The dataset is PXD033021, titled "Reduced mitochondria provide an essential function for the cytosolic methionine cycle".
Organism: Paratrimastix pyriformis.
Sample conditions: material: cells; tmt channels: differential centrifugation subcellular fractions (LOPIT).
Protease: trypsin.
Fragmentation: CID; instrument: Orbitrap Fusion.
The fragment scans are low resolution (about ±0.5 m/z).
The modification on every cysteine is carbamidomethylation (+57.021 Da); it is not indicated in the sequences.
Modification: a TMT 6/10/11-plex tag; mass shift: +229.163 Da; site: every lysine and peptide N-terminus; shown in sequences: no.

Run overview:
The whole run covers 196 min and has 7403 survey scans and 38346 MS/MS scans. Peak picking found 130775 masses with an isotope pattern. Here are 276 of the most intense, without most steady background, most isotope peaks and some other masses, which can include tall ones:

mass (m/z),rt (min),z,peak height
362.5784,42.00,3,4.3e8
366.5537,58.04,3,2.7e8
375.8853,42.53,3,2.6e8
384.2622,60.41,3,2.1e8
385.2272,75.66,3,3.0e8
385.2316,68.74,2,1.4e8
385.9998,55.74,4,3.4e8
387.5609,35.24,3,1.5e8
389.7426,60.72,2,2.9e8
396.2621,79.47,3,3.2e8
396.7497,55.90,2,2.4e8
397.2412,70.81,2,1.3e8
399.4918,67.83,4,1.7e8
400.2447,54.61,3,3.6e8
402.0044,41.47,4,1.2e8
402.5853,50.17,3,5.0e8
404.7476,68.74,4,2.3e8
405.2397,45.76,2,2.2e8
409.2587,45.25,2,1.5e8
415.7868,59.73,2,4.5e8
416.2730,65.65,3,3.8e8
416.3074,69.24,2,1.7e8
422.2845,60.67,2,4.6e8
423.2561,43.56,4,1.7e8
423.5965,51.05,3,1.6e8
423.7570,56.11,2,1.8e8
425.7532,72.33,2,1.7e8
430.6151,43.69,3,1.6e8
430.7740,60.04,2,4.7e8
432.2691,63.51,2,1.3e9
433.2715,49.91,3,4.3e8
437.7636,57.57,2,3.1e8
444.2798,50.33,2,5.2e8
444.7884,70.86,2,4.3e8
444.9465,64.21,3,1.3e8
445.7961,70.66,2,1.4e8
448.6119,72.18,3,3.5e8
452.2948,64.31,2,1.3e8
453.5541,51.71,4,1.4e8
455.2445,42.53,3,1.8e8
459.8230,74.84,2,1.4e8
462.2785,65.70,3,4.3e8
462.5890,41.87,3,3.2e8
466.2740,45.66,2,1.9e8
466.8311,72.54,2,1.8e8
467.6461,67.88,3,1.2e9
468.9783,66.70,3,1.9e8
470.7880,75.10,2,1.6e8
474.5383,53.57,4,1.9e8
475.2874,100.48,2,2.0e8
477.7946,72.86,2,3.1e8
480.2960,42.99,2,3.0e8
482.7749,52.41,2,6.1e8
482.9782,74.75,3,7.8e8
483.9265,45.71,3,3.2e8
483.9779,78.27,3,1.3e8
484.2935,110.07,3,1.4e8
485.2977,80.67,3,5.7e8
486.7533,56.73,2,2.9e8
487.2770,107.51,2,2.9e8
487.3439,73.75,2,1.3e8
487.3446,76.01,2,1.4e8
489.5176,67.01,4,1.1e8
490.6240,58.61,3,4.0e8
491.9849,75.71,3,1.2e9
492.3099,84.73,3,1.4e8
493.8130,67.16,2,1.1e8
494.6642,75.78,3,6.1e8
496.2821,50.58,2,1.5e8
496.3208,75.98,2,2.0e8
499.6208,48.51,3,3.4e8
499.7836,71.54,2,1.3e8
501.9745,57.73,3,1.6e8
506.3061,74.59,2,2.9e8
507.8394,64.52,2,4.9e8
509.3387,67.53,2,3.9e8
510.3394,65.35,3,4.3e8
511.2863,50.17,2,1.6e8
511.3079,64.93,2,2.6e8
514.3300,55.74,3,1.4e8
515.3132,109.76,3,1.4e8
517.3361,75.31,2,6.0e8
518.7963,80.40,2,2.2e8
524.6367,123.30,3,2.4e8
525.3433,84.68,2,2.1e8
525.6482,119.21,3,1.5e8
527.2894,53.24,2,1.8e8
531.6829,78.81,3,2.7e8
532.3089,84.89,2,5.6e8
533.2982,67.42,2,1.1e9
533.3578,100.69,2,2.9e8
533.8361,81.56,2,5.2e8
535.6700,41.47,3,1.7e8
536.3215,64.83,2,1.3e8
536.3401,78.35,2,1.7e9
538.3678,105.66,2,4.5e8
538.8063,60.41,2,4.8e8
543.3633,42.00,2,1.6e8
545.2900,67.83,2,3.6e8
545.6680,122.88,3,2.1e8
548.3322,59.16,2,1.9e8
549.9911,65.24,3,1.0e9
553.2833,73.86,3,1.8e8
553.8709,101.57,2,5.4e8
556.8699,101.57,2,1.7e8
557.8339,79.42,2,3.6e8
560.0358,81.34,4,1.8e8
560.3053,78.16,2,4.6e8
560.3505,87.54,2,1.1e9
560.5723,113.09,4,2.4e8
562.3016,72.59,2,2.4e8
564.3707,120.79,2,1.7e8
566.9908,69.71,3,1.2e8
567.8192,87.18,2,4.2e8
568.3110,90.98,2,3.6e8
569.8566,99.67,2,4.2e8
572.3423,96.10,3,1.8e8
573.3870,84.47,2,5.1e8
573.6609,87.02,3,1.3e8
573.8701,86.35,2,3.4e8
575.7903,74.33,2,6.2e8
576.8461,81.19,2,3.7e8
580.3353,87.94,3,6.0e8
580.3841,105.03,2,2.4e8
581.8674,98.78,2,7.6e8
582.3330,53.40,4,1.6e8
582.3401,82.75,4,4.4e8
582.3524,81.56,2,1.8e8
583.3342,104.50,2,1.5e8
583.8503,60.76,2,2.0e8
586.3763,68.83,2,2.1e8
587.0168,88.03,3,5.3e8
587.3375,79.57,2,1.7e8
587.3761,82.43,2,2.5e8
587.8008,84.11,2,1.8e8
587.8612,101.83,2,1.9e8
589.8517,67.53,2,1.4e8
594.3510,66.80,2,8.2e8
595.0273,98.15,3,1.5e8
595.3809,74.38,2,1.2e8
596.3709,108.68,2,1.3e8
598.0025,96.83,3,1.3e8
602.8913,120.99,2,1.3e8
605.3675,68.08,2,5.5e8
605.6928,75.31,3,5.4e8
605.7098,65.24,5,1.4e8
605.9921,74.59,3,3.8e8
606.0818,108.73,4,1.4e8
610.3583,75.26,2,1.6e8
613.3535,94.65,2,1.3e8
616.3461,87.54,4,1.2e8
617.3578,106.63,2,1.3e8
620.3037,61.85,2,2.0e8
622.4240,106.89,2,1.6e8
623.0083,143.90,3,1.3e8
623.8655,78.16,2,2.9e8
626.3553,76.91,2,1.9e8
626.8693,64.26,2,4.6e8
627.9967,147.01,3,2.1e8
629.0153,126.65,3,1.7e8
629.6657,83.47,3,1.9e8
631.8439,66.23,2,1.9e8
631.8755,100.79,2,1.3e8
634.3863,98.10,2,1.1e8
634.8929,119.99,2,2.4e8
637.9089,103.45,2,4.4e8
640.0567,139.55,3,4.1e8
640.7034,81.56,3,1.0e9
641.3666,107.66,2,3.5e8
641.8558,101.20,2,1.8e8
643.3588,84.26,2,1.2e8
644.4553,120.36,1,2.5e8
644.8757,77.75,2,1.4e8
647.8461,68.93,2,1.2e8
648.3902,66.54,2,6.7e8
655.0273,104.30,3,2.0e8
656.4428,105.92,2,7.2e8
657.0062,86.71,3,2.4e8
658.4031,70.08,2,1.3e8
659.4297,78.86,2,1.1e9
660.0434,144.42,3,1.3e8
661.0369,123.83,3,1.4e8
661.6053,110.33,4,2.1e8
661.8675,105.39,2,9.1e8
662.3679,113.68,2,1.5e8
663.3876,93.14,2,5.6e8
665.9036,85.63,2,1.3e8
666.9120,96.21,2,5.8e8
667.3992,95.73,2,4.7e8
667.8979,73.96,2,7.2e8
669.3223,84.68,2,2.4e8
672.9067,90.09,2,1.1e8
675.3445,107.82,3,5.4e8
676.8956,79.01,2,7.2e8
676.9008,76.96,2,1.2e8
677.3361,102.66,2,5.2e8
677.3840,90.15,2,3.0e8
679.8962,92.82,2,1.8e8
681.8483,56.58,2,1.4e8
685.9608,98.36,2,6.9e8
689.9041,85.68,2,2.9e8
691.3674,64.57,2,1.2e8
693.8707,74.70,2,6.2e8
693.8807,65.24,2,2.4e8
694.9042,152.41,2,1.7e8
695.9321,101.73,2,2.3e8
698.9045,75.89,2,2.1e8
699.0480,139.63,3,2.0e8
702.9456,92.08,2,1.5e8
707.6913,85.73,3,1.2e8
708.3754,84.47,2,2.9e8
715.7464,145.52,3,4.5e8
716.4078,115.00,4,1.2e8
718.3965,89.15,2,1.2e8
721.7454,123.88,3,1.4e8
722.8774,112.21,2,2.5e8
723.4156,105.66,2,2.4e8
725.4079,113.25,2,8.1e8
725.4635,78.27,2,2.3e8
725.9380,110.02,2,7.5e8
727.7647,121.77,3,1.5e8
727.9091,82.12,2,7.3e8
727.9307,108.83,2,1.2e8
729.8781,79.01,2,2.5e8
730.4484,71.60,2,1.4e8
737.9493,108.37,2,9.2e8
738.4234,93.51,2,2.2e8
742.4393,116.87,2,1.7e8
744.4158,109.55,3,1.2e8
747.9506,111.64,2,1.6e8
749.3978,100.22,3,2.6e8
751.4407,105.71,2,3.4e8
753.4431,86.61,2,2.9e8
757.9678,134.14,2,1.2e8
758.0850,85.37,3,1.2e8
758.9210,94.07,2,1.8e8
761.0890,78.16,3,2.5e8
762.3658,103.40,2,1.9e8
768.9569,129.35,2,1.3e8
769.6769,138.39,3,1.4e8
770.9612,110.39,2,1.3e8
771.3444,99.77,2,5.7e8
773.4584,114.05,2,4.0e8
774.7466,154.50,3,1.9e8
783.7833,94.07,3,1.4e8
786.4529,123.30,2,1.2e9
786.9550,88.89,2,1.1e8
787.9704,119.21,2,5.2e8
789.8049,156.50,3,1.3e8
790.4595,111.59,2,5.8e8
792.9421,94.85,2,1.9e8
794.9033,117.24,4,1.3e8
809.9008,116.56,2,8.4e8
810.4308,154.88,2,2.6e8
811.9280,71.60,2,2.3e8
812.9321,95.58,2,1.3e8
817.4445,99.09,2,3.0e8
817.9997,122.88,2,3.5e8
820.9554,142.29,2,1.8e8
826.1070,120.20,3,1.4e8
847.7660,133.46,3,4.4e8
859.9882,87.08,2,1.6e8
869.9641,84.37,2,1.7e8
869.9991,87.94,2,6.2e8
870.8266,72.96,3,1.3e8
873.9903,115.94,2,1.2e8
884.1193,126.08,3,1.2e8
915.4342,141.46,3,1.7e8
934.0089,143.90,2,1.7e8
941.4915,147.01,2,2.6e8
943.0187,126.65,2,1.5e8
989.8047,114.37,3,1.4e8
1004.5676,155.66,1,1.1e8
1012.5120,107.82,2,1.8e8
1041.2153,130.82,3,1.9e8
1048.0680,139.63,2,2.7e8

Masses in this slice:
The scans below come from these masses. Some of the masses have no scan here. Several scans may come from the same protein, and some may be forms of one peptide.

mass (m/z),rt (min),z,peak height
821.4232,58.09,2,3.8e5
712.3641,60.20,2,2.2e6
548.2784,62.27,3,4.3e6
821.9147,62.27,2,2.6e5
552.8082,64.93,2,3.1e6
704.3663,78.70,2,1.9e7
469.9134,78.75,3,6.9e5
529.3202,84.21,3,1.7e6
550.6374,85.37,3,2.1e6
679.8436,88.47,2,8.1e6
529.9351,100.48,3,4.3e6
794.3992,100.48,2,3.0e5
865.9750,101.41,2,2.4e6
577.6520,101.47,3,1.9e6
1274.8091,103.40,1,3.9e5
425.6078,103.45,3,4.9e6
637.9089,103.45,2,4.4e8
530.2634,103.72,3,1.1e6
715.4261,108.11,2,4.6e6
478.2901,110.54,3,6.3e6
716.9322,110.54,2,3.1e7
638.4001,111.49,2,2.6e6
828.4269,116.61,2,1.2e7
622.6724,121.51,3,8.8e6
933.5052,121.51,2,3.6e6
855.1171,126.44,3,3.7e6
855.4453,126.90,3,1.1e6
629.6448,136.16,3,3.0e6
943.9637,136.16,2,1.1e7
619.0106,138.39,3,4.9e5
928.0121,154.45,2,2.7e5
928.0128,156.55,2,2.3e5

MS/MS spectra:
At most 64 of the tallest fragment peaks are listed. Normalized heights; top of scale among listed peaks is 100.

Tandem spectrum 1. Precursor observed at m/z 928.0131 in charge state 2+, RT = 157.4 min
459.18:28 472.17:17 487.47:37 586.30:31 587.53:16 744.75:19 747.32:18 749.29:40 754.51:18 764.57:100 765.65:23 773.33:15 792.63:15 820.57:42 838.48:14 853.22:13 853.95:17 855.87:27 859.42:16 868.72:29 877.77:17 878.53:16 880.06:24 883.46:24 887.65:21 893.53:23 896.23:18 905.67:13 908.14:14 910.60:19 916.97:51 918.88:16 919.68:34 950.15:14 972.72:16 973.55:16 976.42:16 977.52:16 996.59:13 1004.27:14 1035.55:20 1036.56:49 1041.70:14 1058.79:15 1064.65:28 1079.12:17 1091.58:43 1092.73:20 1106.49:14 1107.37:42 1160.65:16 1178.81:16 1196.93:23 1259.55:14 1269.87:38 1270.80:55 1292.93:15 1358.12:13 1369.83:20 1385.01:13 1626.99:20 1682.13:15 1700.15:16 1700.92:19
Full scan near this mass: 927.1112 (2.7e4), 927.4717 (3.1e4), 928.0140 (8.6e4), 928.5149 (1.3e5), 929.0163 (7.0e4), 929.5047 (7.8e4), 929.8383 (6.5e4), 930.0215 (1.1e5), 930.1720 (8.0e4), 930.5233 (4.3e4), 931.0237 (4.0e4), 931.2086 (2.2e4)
Interpreted peaks:
ion	m/z
y4	472.17
y6	764.57
y9	1035.55
y10	1106.49
y11	1269.87
b3	487.47
b4	586.30
b5	749.29
b6	820.57
b8	976.42
b9	1091.58
b7-H2O	859.42
a3	459.18
a6	792.63
prec-H2O++	918.88
y6 isotope	765.65
b9 isotope	1092.73
Rank 1: GTVVYAGVDYEAILR - 0.99
Protein: Cobalamin synthesis protein P47K (PAPYR_6463, A0ABQ8UME8)

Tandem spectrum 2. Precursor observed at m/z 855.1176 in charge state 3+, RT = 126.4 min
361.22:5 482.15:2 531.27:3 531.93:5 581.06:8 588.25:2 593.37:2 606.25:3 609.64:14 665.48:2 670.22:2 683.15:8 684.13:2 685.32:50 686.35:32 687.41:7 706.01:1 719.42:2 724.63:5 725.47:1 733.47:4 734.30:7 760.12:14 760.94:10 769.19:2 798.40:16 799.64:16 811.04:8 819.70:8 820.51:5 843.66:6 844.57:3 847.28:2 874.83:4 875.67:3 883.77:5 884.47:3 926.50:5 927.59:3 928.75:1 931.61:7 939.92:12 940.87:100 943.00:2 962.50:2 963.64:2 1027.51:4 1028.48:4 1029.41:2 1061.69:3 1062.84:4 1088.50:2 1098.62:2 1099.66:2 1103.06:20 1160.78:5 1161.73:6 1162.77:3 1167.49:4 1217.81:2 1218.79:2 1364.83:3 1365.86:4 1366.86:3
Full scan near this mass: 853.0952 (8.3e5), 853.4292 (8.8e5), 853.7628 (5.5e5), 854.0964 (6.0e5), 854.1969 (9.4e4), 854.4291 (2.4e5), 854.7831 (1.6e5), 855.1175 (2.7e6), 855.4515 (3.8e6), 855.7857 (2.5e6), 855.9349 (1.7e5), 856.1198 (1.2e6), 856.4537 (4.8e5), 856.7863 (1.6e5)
Interpreted peaks:
ion	m/z
y3	361.22
y6	685.32
y7	798.40
y8	926.50
y9	1027.51
y10	1098.62
b6	962.50
b7	1061.69
b8++	581.06
b9++	609.64
b10	1364.83
b10++	683.15
b11++	733.47
b15++	939.92
b12-H2O++	760.12
y8 isotope	927.59
b6 isotope	963.64
Rank 1: QSPQYEVVGFTATQIPNIEGR - 0.99
Protein: Cobalamin synthesis protein P47K (PAPYR_6463, A0ABQ8UME8)

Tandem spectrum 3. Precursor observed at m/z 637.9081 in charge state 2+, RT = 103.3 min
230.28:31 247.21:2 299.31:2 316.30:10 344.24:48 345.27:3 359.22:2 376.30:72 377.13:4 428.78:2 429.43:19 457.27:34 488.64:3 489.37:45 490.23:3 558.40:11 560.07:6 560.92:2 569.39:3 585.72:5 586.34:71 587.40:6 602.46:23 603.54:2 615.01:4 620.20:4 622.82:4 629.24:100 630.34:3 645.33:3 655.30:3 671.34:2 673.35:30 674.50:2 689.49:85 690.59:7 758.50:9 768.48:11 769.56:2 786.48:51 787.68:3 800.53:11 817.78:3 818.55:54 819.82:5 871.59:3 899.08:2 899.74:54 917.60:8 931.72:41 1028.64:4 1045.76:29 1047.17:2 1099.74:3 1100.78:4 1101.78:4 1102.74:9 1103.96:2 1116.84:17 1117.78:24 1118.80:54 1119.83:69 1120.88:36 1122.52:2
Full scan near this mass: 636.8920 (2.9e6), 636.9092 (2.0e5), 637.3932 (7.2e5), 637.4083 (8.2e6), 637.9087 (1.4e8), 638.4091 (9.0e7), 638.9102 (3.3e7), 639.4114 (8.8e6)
Interpreted peaks:
ion	m/z
y1	376.30
y2	489.37
y3	602.46
y4	689.49
y5	818.55
y6	931.72
b1	344.24
b2	457.27
b3	586.34
b4	673.35
b5	786.48
y1-NH3	359.22
y5-H2O	800.53
b3-NH3	569.39
b4-H2O	655.30
b5-H2O	768.48
a1	316.30
a2	429.43
a3	558.40
a5	758.50
a6	871.59
prec-H2O++	629.24
y1 isotope	377.13
y2 isotope	490.23
b3 isotope	587.40
y3 isotope	603.54
b4 isotope	674.50
y4 isotope	690.59
b5 isotope	787.68
Rank 1: NLESLIK - 0.95
Protein: Cobalamin synthesis protein P47K (PAPYR_6463, A0ABQ8UME8)

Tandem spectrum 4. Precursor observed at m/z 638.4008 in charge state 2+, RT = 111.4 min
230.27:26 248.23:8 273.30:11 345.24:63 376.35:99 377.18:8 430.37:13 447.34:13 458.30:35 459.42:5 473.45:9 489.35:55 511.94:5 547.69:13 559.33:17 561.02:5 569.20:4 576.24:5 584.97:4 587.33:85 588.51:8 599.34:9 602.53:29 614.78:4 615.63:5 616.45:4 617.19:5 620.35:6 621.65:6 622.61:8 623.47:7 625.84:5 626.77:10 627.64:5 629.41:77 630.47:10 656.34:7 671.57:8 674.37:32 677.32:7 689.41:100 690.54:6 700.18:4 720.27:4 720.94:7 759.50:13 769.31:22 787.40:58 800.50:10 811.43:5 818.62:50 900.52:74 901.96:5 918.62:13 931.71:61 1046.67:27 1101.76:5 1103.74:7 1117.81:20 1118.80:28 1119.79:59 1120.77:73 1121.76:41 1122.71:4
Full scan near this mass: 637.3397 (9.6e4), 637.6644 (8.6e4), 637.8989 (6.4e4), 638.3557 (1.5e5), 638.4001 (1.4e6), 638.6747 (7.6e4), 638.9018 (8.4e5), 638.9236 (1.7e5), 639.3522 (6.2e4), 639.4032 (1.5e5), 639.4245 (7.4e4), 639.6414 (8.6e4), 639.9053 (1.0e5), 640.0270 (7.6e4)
Relative to scan 3, the neutral mass is about 0.99 Da heavier. The peaks in common include that scan's y1, y2, y3, y4, y5 and y6.
Interpreted peaks:
ion	m/z
y1	376.35
y2	489.35
y3	602.53
y4	689.41
y5	818.62
y6	931.71
b1	345.24
b2	458.30
b3	587.33
b4	674.37
b5	787.40
b6	900.52
y4-H2O	671.57
y5-H2O	800.50
b4-H2O	656.34
a2	430.37
a3	559.33
a5	759.50
prec-H2O++	629.41
y1 isotope	377.18
b2 isotope	459.42
b3 isotope	588.51
y4 isotope	690.54
Rank 1: N(deam)LESLIK - 0.99
Protein: Cobalamin synthesis protein P47K (PAPYR_6463, A0ABQ8UME8)

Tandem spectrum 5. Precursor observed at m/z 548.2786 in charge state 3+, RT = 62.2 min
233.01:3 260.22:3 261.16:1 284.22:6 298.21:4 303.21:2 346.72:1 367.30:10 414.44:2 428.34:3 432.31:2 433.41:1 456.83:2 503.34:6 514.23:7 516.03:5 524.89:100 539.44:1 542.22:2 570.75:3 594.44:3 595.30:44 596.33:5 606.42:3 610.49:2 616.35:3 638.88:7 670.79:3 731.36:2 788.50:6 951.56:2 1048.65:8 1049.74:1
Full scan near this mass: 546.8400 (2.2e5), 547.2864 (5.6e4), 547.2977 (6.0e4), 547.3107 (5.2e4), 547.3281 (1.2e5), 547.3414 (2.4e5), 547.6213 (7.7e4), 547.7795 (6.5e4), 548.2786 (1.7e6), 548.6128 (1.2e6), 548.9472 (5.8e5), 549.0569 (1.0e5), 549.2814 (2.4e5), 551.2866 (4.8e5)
Interpreted peaks:
ion	m/z
y2	303.21
y3	432.31
y4	503.34
y5	616.35
y7	788.50
y8	951.56
y9	1048.65
y9++	524.89
y11++	638.88
b1	367.30
b2++	233.01
b3	595.30
b3++	298.21
b5++	428.34
b7++	514.23
b8++	570.75
b9++	606.42
b10++	670.79
y9-H2O++	516.03
b3 isotope	596.33
y9 isotope	1049.74
Rank 1: HPMPYGN(deam)LAEQR - 0.99
Protein: Cobalamin synthesis protein P47K (PAPYR_6463, A0ABQ8UME8)

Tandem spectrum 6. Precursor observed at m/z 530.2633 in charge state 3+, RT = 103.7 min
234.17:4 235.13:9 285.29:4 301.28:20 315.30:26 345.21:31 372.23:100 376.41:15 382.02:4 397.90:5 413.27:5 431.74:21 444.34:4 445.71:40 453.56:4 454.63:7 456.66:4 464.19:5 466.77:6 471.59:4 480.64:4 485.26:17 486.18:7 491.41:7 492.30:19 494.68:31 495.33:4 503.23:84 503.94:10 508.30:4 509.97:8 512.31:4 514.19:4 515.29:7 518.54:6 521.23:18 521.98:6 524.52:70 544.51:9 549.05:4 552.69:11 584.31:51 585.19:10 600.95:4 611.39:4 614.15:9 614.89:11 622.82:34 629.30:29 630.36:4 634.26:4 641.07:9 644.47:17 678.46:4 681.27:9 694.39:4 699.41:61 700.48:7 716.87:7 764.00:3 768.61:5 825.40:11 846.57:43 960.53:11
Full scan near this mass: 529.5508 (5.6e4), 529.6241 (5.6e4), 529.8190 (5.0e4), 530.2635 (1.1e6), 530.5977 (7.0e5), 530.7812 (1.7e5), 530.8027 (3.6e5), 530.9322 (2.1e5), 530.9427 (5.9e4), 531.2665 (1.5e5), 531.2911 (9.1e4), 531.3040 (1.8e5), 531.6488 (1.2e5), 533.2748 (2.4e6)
Interpreted peaks:
ion	m/z
y3	485.26
y4	584.31
y5	699.41
y6	846.57
y7	960.53
y9++	622.82
b1	345.21
b2	492.30
b3	629.30
b3++	315.30
b4++	372.23
b5++	445.71
b6++	503.23
b7++	552.69
b8++	634.26
b3-H2O	611.39
a2	464.19
prec-H2O+++	524.52
y3 isotope	486.18
y4 isotope	585.19
b3 isotope	630.36
y5 isotope	700.48
Rank 1: DFHNFN(deam)VYFR - 0.99
Protein: Cobalamin synthesis protein P47K (PAPYR_6463, A0ABQ8UME8)

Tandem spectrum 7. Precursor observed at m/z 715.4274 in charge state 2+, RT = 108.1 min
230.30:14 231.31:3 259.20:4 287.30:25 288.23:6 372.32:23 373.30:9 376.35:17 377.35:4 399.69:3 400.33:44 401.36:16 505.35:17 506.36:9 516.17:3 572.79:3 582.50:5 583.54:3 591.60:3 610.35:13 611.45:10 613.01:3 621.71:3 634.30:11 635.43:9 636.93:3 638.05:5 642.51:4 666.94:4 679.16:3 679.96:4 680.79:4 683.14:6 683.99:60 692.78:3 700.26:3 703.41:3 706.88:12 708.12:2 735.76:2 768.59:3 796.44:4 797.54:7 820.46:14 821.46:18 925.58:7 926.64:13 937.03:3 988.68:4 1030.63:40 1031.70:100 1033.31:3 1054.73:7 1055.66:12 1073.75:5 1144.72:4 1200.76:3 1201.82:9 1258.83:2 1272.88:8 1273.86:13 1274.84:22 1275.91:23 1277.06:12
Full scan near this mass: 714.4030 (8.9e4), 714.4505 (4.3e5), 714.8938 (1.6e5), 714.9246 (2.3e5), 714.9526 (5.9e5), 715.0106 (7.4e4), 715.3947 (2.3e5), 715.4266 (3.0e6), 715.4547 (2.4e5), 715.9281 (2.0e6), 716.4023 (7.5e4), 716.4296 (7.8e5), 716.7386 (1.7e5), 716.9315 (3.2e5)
Interpreted peaks:
ion	m/z
y1	376.35
y2	505.35
y3	634.30
y4	820.46
y6	1030.63
b1	287.30
b2	400.33
b4	610.35
b5	796.44
b6	925.58
b7	1054.73
a1	259.20
a2	372.32
a4	582.50
a5	768.59
y1 isotope	377.35
b2 isotope	401.36
Rank 1: GLPIWEEK - 0.99
Protein: Cobalamin synthesis protein P47K (PAPYR_6463, A0ABQ8UME8)

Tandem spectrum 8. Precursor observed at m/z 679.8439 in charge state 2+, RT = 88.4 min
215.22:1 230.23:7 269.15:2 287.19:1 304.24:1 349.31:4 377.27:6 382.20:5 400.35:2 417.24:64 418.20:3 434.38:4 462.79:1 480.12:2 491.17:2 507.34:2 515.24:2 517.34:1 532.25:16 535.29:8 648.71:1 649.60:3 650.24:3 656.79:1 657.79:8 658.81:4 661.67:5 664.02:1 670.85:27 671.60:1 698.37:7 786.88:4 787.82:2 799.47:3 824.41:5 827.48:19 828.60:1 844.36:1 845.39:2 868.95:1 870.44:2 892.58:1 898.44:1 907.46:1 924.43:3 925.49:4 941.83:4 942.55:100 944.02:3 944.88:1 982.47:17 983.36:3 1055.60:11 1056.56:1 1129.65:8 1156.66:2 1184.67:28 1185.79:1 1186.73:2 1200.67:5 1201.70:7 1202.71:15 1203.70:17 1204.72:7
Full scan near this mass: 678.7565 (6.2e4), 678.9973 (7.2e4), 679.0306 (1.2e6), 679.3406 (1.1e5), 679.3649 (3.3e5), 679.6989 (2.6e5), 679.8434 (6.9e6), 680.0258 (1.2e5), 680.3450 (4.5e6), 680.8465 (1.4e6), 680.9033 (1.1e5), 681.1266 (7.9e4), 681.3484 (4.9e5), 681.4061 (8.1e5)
Interpreted peaks:
ion	m/z
y3	417.24
y4	532.25
y6	824.41
y7	925.49
y8	982.47
b1	377.27
b2	434.38
b3	535.29
b4	698.37
b5	827.48
b6	942.55
b7	1055.60
b8	1184.67
y3-NH3	400.35
y4-NH3	515.24
b6-H2O	924.43
a1	349.31
a5	799.47
a8	1156.66
prec-H2O++	670.85
y3 isotope	418.20
b5 isotope	828.60
y8 isotope	983.36
b7 isotope	1056.56
b8 isotope	1185.79
Rank 1: FGTYEDLER - 0.99
Protein: Cobalamin synthesis protein P47K (PAPYR_6463, A0ABQ8UME8)

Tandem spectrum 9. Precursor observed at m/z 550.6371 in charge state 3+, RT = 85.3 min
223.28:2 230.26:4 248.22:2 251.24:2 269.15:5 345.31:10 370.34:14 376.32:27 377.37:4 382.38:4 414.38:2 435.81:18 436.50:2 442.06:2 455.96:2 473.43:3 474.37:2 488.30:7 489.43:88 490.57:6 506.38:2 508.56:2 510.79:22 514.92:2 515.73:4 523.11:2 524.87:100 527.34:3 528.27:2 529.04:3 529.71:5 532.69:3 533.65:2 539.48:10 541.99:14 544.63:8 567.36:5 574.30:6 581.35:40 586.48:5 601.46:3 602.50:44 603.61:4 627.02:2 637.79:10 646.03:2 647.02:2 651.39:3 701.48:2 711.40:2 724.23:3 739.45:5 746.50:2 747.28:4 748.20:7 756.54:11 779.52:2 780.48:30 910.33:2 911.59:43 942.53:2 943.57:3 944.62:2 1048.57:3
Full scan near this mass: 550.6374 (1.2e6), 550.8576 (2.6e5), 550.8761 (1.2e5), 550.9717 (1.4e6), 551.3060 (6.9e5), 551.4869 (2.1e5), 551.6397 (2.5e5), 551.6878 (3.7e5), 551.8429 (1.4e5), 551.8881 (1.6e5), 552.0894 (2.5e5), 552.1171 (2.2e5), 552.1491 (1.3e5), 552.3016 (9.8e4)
Interpreted peaks:
ion	m/z
y1	376.32
y2	489.43
y3	602.50
y4	739.45
y4++	370.34
y5++	435.81
b2	488.30
b3	651.39
b4	780.48
b5	911.59
b6	1048.57
b6++	524.87
b7++	581.35
y1 isotope	377.37
y2 isotope	490.57
y3 isotope	603.61
Rank 1: EEYEMHILK - 0.99
Protein: Cobalamin synthesis protein P47K (PAPYR_6463, A0ABQ8UME8)

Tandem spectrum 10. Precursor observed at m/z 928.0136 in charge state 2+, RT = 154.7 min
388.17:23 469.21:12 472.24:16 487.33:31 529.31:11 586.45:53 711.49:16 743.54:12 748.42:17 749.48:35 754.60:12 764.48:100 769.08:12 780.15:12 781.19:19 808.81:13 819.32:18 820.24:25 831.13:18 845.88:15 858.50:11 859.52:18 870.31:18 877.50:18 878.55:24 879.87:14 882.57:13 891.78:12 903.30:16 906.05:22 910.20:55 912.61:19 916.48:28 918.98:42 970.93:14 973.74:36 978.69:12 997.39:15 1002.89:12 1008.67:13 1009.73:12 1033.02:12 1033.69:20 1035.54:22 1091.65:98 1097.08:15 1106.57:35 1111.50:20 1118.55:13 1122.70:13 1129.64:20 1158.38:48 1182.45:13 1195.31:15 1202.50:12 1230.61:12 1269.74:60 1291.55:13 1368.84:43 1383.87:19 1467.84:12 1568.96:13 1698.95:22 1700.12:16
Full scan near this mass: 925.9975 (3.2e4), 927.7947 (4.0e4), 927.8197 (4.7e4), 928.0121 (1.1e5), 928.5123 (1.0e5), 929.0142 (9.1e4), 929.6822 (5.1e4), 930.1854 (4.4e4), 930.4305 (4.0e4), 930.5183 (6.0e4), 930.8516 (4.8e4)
Same precursor as scan 1, but 3 min earlier. Shared peaks include scan 1's b4, b5, b9, y4, y6, y9, y10 and y11.
Interpreted peaks:
ion	m/z
y4	472.24
y6	764.48
y8	978.69
y9	1035.54
y10	1106.57
y11	1269.74
y12	1368.84
y13	1467.84
y14	1568.96
b2	388.17
b3	487.33
b4	586.45
b5	749.48
b7	877.50
b9	1091.65
b11	1383.87
b7-H2O	859.52
prec-H2O++	918.98
Rank 1: GTVVYAGVDYEAILR - 0.99
Protein: Cobalamin synthesis protein P47K (PAPYR_6463, A0ABQ8UME8)

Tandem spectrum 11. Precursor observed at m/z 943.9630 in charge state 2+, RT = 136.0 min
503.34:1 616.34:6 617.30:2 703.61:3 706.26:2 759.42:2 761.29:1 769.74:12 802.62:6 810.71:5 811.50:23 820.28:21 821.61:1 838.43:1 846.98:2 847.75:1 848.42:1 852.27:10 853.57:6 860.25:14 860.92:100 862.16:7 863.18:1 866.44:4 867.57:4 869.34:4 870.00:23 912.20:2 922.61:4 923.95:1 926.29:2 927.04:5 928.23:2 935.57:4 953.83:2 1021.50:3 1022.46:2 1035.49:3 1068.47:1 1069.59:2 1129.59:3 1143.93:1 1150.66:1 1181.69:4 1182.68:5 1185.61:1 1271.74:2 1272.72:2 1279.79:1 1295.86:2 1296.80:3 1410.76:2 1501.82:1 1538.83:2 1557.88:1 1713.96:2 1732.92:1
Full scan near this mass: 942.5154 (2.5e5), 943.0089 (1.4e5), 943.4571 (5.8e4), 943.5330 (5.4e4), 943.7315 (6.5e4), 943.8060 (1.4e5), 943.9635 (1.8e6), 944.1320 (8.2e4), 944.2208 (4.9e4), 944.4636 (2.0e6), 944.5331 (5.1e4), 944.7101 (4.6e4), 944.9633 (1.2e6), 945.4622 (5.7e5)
Interpreted peaks:
ion	m/z
y6	706.26
y9	1021.50
b3	616.34
b4	703.61
b5	866.44
b8	1181.69
b3 isotope	617.30
y9 isotope	1022.46
Rank 1: CILSYSDLNNQTVM - 0.90
Protein: Cobalamin synthesis protein P47K (PAPYR_6463, A0ABQ8UME8)

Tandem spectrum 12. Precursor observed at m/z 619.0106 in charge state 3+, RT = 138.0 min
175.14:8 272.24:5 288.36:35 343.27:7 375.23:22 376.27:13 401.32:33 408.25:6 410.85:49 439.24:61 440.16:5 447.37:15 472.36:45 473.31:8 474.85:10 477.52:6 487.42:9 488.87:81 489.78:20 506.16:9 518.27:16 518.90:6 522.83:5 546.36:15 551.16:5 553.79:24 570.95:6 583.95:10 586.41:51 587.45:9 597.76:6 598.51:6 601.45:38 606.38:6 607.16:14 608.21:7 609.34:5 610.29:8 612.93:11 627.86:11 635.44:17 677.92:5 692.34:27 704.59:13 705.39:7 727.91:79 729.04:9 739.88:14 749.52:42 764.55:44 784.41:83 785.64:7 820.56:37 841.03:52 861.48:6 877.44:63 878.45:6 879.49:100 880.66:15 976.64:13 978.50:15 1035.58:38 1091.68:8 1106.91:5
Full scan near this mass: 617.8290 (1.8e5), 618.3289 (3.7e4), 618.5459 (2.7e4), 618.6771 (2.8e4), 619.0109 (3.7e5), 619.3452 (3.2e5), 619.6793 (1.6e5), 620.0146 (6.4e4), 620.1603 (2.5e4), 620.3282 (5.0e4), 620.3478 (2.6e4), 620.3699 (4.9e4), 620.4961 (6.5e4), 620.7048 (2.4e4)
Same neutral mass as scan 1, in a different charge state, but 19 min earlier. Recurring here: scan 1's b4, b5, b6, b8, b9, y4, y6 and y9.
Interpreted peaks:
ion	m/z
y1	175.14
y2	288.36
y3	401.32
y4	472.36
y5	601.45
y6	764.55
y7	879.49
y8	978.50
y9	1035.58
y9++	518.27
y10++	553.79
y11++	635.44
b3	487.42
b4	586.41
b5	749.52
b5++	375.23
b6	820.56
b7	877.44
b7++	439.24
b8	976.64
b8++	488.87
b9	1091.68
b9++	546.36
b10++	627.86
b11++	692.34
b12++	727.91
b13++	784.41
b14++	841.03
y7-H2O	861.48
y4 isotope	473.31
b4 isotope	587.45
b7 isotope	878.45
y7 isotope	880.66
Rank 1: GTVVYAGVDYEAILR - 0.99
Protein: Cobalamin synthesis protein P47K (PAPYR_6463, A0ABQ8UME8)

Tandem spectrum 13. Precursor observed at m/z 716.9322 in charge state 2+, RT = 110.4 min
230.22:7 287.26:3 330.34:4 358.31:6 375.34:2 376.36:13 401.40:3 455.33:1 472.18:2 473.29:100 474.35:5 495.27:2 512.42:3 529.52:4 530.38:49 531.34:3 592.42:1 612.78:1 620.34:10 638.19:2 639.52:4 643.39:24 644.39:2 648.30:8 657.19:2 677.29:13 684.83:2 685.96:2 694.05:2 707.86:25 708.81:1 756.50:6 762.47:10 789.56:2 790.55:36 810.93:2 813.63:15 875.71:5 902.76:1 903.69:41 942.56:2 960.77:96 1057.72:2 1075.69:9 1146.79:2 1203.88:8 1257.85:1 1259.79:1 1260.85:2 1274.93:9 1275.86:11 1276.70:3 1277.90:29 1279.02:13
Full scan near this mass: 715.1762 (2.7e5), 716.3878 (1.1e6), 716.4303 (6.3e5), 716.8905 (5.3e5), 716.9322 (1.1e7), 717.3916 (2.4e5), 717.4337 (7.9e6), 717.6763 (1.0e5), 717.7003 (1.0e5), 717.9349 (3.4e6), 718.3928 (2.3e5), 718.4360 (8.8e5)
Interpreted peaks:
ion	m/z
y1	376.36
y3	530.38
y4	643.39
y5	756.50
y6	813.63
y7	960.77
y8	1075.69
y9	1146.79
b1	287.26
b4	620.34
b5	677.29
b6	790.55
b7	903.69
y3-H2O	512.42
a2	330.34
a6	762.47
a7	875.71
y2 or b3	473.29
prec-H2O++	707.86
y3 isotope	531.34
y4 isotope	644.39
Rank 1: GADFGLLGPK - 0.99
Protein: Cobalamin synthesis protein P47K (PAPYR_6463, A0ABQ8UME8)

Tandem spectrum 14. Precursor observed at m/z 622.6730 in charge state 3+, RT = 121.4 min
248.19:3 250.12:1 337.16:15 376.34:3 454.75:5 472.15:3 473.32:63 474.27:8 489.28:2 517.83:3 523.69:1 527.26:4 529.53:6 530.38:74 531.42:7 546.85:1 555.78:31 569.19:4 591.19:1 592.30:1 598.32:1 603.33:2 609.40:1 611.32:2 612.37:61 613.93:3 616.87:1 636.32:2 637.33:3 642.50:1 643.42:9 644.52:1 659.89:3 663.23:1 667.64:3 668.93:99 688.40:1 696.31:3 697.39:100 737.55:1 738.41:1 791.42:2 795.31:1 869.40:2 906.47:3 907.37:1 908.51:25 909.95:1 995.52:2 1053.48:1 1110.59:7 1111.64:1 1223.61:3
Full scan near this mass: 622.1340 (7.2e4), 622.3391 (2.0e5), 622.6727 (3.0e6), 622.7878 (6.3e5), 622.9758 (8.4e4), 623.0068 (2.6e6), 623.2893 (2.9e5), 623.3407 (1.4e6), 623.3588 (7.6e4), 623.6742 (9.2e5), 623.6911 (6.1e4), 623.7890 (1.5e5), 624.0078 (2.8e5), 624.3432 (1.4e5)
Against scan 13, the neutral mass is about 433.15 Da heavier. The peaks in common include that scan's y1, y3 and y4. Shifted by that mass: that scan's b4 to 1053.48 (b8 here), b5 to 1110.59 (b9 here), b6 to 1223.61 (b10 here).
Interpreted peaks:
ion	m/z
y1	376.34
y2	473.32
y3	530.38
y4	643.42
b6	791.42
b7	906.47
b8	1053.48
b8++	527.26
b9	1110.59
b9++	555.78
b10	1223.61
b10++	612.37
b11++	668.93
b12++	697.39
y8-H2O++	529.53
b11-H2O++	659.89
y2 isotope	474.27
y3 isotope	531.42
y4 isotope	644.52
b7 isotope	907.37
b9 isotope	1111.64
Rank 1: CMAAGADFGLLGPK - 0.99
Protein: Cobalamin synthesis protein P47K (PAPYR_6463, A0ABQ8UME8)

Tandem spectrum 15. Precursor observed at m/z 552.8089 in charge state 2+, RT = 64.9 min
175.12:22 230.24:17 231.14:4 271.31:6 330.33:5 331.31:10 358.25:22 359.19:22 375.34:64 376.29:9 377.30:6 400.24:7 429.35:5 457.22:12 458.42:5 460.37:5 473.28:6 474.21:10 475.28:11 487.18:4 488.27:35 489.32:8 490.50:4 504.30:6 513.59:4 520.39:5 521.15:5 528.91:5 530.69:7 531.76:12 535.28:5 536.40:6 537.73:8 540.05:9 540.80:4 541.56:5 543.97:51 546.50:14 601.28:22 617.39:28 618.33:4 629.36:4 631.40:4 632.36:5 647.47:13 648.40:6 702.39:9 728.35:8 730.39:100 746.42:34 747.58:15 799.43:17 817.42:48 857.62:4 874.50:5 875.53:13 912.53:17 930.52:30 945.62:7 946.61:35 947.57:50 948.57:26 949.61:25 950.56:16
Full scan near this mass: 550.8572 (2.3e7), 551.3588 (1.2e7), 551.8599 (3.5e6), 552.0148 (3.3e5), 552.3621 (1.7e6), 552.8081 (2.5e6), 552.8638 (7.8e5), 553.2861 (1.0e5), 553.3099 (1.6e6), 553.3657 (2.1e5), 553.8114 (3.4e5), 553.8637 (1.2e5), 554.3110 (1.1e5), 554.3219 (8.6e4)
Interpreted peaks:
ion	m/z
y1	175.12
y3	375.34
y4	504.30
y5	617.39
y6	746.42
b1	359.19
b2	488.27
b3	601.28
b4	730.39
b5	817.42
b6	930.52
y3-NH3	358.25
y4-NH3	487.18
y6-H2O	728.35
b5-H2O	799.43
b6-H2O	912.53
a1	331.31
a2	460.37
a4	702.39
prec-H2O++	543.97
y3 isotope	376.29
b2 isotope	489.32
y5 isotope	618.33
y6 isotope	747.58
Rank 1: EQ(deam)IESLR - 0.80 or EEIESLR - 0.15
The evidence is split between these peptides.
Protein: Cobalamin synthesis protein P47K (PAPYR_6463, A0ABQ8UME8), if the peptide is right

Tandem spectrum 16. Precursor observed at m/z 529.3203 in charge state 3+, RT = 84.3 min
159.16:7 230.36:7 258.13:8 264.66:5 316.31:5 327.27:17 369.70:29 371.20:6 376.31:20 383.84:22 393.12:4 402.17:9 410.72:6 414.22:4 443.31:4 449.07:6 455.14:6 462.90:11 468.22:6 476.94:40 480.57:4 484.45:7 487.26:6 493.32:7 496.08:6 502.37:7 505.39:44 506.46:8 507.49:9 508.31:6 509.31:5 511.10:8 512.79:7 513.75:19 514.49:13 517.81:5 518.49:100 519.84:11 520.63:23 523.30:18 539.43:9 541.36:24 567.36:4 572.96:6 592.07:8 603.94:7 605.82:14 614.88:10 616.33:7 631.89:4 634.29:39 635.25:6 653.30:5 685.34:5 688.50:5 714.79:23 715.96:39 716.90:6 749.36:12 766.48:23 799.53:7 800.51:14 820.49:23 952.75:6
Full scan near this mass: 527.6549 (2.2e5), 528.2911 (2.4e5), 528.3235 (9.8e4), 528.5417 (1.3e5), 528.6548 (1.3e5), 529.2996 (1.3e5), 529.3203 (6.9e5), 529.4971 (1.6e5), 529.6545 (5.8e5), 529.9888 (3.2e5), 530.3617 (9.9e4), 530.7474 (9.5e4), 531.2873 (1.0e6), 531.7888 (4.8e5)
Against scan 7, the neutral mass is about 156.10 Da heavier. Recurring here: that scan's y1, y2, y3 and y4. Shifted by that mass: scan 7's b1 to 443.31 (b2 here), b4 to 766.48 (b5 here), b5 to 952.75 (b6 here).
Interpreted peaks:
ion	m/z
y1	376.31
y2	505.39
y3	634.29
y4	820.49
y4++	410.72
b2	443.31
b4++	327.27
b5	766.48
b5++	383.84
b6	952.75
b6++	476.94
b7++	541.36
b8++	605.82
b3-NH3	539.43
prec-H2O+++	523.30
imm W	159.16
y2 isotope	506.46
y3 isotope	635.25
Rank 1: RGLPIWEEK - 0.99
Protein: Cobalamin synthesis protein P47K (PAPYR_6463, A0ABQ8UME8)

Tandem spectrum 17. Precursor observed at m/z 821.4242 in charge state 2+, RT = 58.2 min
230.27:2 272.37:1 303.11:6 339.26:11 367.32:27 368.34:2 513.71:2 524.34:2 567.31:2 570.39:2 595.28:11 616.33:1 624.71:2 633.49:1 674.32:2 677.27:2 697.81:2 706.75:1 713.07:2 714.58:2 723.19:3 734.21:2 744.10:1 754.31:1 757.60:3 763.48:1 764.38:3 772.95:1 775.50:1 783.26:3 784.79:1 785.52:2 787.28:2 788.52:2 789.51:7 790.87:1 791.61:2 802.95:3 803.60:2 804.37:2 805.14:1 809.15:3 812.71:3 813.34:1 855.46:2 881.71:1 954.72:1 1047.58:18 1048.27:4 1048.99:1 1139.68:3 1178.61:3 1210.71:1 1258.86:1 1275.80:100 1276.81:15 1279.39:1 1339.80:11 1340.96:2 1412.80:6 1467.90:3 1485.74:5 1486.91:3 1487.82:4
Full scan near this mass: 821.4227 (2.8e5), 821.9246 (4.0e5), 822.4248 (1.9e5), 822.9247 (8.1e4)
Against scan 5, this peptide measures about 0.98 Da lighter. Shared peaks include that scan's b1, b3, b8++ and y2.
Interpreted peaks:
ion	m/z
y2	303.11
y9	1047.58
y10	1178.61
y11	1275.80
b1	367.32
b3	595.28
b8	1139.68
b8++	570.39
b10	1339.80
b11	1467.90
a1	339.26
prec-H2O++	812.71
b1 isotope	368.34
y11 isotope	1276.81
b10 isotope	1340.96
Rank 1: HPMPYGNLAEQR - 0.99
Protein: Cobalamin synthesis protein P47K (PAPYR_6463, A0ABQ8UME8)

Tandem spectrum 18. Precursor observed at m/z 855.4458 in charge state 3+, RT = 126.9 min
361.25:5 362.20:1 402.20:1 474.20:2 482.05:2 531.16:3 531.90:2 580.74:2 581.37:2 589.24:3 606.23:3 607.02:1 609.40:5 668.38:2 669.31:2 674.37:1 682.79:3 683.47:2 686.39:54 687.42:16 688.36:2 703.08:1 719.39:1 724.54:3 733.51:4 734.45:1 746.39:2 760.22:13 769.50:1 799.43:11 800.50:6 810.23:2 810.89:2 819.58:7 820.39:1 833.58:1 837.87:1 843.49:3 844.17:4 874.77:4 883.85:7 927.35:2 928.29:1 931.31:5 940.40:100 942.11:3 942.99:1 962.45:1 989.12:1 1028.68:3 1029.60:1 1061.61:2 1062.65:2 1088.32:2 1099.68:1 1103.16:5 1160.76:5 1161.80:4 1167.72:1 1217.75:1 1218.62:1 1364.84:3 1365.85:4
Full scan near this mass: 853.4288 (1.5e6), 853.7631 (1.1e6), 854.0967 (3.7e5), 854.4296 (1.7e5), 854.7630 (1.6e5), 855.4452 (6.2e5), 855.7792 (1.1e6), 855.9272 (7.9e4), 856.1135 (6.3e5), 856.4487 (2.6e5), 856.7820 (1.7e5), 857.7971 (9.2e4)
Against scan 2, this peptide measures about 0.98 Da heavier. Recurring here: scan 2's b7, b10, b11++, b15++ and y3.
Interpreted peaks:
ion	m/z
y3	361.25
y4	474.20
y5	589.24
y6	686.39
y7	799.43
y9	1028.68
b7	1061.61
b8	1160.76
b10	1364.84
b11++	733.51
b13++	819.58
b15++	940.40
y6-H2O	668.38
b11-H2O++	724.54
b12-H2O++	760.22
b14-H2O++	874.77
b15-H2O++	931.31
y3 isotope	362.20
y6 isotope	687.42
y7 isotope	800.50
y9 isotope	1029.60
b7 isotope	1062.65
b8 isotope	1161.80
Rank 1: QSPQYEVVGFTATQIPN(deam)IEGR - 0.95
Protein: Cobalamin synthesis protein P47K (PAPYR_6463, A0ABQ8UME8)

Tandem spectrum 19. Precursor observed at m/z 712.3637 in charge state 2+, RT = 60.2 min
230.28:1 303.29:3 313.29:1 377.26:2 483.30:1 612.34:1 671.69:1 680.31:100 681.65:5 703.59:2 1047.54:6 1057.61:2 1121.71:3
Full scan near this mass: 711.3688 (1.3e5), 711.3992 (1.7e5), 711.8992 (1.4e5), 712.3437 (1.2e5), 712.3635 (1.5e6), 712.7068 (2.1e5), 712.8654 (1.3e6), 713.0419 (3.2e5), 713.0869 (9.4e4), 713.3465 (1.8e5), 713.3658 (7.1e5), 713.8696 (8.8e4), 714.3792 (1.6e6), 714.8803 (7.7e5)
Compared with scan 17, this peptide measures about 218.12 Da lighter. Recurring here: scan 17's y2 and y9. Shifted by that mass: that scan's b3 to 377.26 (b1 here), b10 to 1121.71 (b8 here).
Interpreted peaks:
ion	m/z
y2	303.29
y9	1047.54
b1	377.26
b8	1121.71
prec-H2O++	703.59
Rank 1: M(ox)PYGNLAEQR - 0.60
Protein: Cobalamin synthesis protein P47K (PAPYR_6463, A0ABQ8UME8), if the peptide is right

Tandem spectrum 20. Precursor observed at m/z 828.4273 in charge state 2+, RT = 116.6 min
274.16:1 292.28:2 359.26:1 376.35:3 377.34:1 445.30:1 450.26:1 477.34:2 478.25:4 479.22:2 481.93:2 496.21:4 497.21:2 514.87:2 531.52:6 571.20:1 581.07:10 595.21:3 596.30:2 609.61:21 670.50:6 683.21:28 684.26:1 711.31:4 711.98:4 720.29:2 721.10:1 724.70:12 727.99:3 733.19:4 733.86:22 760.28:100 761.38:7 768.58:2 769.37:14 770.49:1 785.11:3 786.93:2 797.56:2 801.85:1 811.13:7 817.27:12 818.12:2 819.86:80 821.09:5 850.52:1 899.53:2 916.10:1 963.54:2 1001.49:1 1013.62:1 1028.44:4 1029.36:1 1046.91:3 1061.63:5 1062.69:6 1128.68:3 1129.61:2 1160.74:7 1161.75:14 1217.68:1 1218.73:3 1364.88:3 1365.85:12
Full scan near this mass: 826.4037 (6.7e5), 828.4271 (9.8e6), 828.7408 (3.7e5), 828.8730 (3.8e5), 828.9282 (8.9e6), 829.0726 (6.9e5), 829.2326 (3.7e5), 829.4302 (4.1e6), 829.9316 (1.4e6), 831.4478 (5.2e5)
Against scan 18, this peptide measures about 908.48 Da lighter. Shared peaks include that scan's b7, b8 and b10.
Interpreted peaks:
ion	m/z
y3	292.28
y5	496.21
y6	595.21
b4	670.50
b7	1061.63
b8	1160.74
b10	1364.88
y5-H2O	478.25
prec-H2O++	819.86
Rank 1: QSPQYEVVGFTAT - 0.85
Protein: Cobalamin synthesis protein P47K (PAPYR_6463, A0ABQ8UME8)

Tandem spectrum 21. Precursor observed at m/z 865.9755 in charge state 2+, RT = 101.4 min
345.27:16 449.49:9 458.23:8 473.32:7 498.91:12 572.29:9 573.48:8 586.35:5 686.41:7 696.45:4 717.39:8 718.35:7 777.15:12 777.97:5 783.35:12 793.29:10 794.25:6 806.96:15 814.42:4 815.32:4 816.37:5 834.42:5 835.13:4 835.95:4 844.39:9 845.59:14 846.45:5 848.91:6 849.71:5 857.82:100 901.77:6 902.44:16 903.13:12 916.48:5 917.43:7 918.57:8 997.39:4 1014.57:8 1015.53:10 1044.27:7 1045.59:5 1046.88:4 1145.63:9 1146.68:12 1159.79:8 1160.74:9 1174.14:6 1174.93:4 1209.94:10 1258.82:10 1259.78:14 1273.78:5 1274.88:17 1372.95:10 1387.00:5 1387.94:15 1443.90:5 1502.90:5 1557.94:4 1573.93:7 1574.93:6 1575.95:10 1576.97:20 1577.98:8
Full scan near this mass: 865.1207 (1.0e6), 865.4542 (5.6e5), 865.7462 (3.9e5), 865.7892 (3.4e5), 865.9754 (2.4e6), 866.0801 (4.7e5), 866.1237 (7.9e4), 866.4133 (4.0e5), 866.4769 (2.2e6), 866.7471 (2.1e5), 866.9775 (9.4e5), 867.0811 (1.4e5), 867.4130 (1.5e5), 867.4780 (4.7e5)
Interpreted peaks:
ion	m/z
y4	473.32
y5	586.35
y6	717.39
y8	917.43
y9	1045.59
y10	1159.79
y11	1273.78
y12	1387.00
b1	345.27
b2	458.23
b3	572.29
b4	686.41
b5	814.42
b7	1014.57
b8	1145.63
b9	1258.82
prec-NH3++	857.82
Rank 1: DLNNQTVMIIANR - 0.99
Protein: Cobalamin synthesis protein P47K (PAPYR_6463, A0ABQ8UME8)

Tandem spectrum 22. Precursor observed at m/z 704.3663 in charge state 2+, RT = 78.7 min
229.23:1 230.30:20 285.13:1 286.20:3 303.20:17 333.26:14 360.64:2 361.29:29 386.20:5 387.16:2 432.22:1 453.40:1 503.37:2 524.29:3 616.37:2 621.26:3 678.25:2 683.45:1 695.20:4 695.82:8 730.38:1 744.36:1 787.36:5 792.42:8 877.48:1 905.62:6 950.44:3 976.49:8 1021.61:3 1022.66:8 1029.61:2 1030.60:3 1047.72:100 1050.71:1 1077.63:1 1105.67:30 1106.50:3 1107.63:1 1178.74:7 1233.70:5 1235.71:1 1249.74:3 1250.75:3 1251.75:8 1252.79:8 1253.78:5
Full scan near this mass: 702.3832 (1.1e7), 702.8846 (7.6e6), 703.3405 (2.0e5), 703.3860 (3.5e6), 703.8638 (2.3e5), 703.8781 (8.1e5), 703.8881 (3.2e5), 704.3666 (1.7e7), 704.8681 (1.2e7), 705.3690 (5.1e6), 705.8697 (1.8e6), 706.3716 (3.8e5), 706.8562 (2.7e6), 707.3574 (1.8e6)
Against scan 17, this peptide measures about 234.12 Da lighter. Recurring here: scan 17's y2 and y9. Shifted by that mass: that scan's b3 to 361.29 (b1 here), b8 to 905.62 (b6 here), b10 to 1105.67 (b8 here), b11 to 1233.70 (b9 here).
Interpreted peaks:
ion	m/z
y2	303.20
y3	432.22
y4	503.37
y7	787.36
y8	950.44
y9	1047.72
y9++	524.29
b1	361.29
b3	621.26
b5	792.42
b6	905.62
b7	976.49
b8	1105.67
b9	1233.70
y2-NH3	286.20
y9-NH3	1030.60
a1	333.26
b8 isotope	1106.50
Rank 1: MPYGNLAEQR - 0.99
Protein: Cobalamin synthesis protein P47K (PAPYR_6463, A0ABQ8UME8)

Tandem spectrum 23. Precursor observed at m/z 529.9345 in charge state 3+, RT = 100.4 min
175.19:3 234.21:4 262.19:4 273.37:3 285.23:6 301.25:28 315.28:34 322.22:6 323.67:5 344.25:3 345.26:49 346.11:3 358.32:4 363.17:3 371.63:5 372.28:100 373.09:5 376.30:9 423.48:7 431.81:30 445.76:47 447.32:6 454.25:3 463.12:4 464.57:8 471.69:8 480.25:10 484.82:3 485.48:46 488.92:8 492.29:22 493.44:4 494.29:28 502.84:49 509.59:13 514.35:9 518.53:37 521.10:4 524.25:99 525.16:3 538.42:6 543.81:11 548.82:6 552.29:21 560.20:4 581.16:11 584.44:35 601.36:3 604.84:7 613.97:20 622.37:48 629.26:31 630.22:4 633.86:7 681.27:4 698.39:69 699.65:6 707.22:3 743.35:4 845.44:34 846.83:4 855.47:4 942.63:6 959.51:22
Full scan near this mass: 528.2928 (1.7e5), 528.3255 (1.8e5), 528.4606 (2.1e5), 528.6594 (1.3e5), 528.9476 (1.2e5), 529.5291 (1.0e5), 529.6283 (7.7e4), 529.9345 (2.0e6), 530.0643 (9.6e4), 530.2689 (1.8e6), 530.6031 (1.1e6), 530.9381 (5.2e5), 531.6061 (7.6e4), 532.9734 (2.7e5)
Compared with scan 6, this peptide measures about 0.99 Da lighter. Recurring here: scan 6's b4++, b5++, b6++, b7++, b8++, y3, y4 and y9++.
Interpreted peaks:
ion	m/z
y1	175.19
y2	322.22
y3	485.48
y4	584.44
y5	698.39
y6	845.44
y6++	423.48
y7	959.51
y7++	480.25
y8++	548.82
y9++	622.37
b1	345.26
b2	492.29
b3	629.26
b3++	315.28
b4	743.35
b4++	372.28
b5++	445.76
b6++	502.84
b7++	552.29
b8++	633.86
a3	601.36
prec-H2O+++	524.25
b2 isotope	493.44
b3 isotope	630.22
Rank 1: DFHNFNVYFR - 0.99
Protein: Cobalamin synthesis protein P47K (PAPYR_6463, A0ABQ8UME8)

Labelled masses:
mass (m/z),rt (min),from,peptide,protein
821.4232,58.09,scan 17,HPMPYGNLAEQR,Cobalamin synthesis protein P47K (A0ABQ8UME8)
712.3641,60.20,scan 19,M(ox)PYGNLAEQR (uncertain),"Cobalamin synthesis protein P47K (A0ABQ8UME8), if the peptide is right"
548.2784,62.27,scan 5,HPMPYGN(deam)LAEQR,Cobalamin synthesis protein P47K (A0ABQ8UME8)
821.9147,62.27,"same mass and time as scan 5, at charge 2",HPMPYGN(deam)LAEQR,Cobalamin synthesis protein P47K (A0ABQ8UME8)
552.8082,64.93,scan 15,EQ(deam)IESLR (uncertain),"Cobalamin synthesis protein P47K (A0ABQ8UME8), if the peptide is right"
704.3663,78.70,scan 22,MPYGNLAEQR,Cobalamin synthesis protein P47K (A0ABQ8UME8)
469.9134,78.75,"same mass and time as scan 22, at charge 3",MPYGNLAEQR,Cobalamin synthesis protein P47K (A0ABQ8UME8)
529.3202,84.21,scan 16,RGLPIWEEK,Cobalamin synthesis protein P47K (A0ABQ8UME8)
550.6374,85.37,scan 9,EEYEMHILK,Cobalamin synthesis protein P47K (A0ABQ8UME8)
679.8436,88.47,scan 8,FGTYEDLER,Cobalamin synthesis protein P47K (A0ABQ8UME8)
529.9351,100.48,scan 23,DFHNFNVYFR,Cobalamin synthesis protein P47K (A0ABQ8UME8)
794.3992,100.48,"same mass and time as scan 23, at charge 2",DFHNFNVYFR,Cobalamin synthesis protein P47K (A0ABQ8UME8)
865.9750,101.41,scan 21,DLNNQTVMIIANR,Cobalamin synthesis protein P47K (A0ABQ8UME8)
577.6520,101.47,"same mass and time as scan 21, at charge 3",DLNNQTVMIIANR,Cobalamin synthesis protein P47K (A0ABQ8UME8)
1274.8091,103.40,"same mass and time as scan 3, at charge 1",NLESLIK,Cobalamin synthesis protein P47K (A0ABQ8UME8)
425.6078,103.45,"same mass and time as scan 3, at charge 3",NLESLIK,Cobalamin synthesis protein P47K (A0ABQ8UME8)
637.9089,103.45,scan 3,NLESLIK,Cobalamin synthesis protein P47K (A0ABQ8UME8)
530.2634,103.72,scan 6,DFHNFN(deam)VYFR,Cobalamin synthesis protein P47K (A0ABQ8UME8)
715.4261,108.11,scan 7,GLPIWEEK,Cobalamin synthesis protein P47K (A0ABQ8UME8)
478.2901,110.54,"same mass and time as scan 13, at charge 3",GADFGLLGPK,Cobalamin synthesis protein P47K (A0ABQ8UME8)
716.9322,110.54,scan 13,GADFGLLGPK,Cobalamin synthesis protein P47K (A0ABQ8UME8)
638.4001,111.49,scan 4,N(deam)LESLIK,Cobalamin synthesis protein P47K (A0ABQ8UME8)
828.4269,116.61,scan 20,QSPQYEVVGFTAT,Cobalamin synthesis protein P47K (A0ABQ8UME8)
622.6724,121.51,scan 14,CMAAGADFGLLGPK,Cobalamin synthesis protein P47K (A0ABQ8UME8)
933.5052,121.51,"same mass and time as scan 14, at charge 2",CMAAGADFGLLGPK,Cobalamin synthesis protein P47K (A0ABQ8UME8)
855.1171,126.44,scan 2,QSPQYEVVGFTATQIPNIEGR,Cobalamin synthesis protein P47K (A0ABQ8UME8)
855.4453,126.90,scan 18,QSPQYEVVGFTATQIPN(deam)IEGR,Cobalamin synthesis protein P47K (A0ABQ8UME8)
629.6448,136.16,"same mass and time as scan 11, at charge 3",CILSYSDLNNQTVM,Cobalamin synthesis protein P47K (A0ABQ8UME8)
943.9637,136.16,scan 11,CILSYSDLNNQTVM,Cobalamin synthesis protein P47K (A0ABQ8UME8)
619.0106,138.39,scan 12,GTVVYAGVDYEAILR,Cobalamin synthesis protein P47K (A0ABQ8UME8)
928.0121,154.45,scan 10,GTVVYAGVDYEAILR,Cobalamin synthesis protein P47K (A0ABQ8UME8)
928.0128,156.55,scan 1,GTVVYAGVDYEAILR,Cobalamin synthesis protein P47K (A0ABQ8UME8)

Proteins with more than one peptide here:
- Scans 1, 2, 3, 4, 5, 6, 7, 8, 9, 10, 11, 12, 13, 14, 16, 17, 18, 20, 21, 22 and 23: 15 peptides of Cobalamin synthesis protein P47K (PAPYR_6463, A0ABQ8UME8). These scans cover residues 576-606, 619-634, 641-673, 718-729, 733-741 and 750-773 of its 1007 residues. Scans 15 and 19 may belong here too.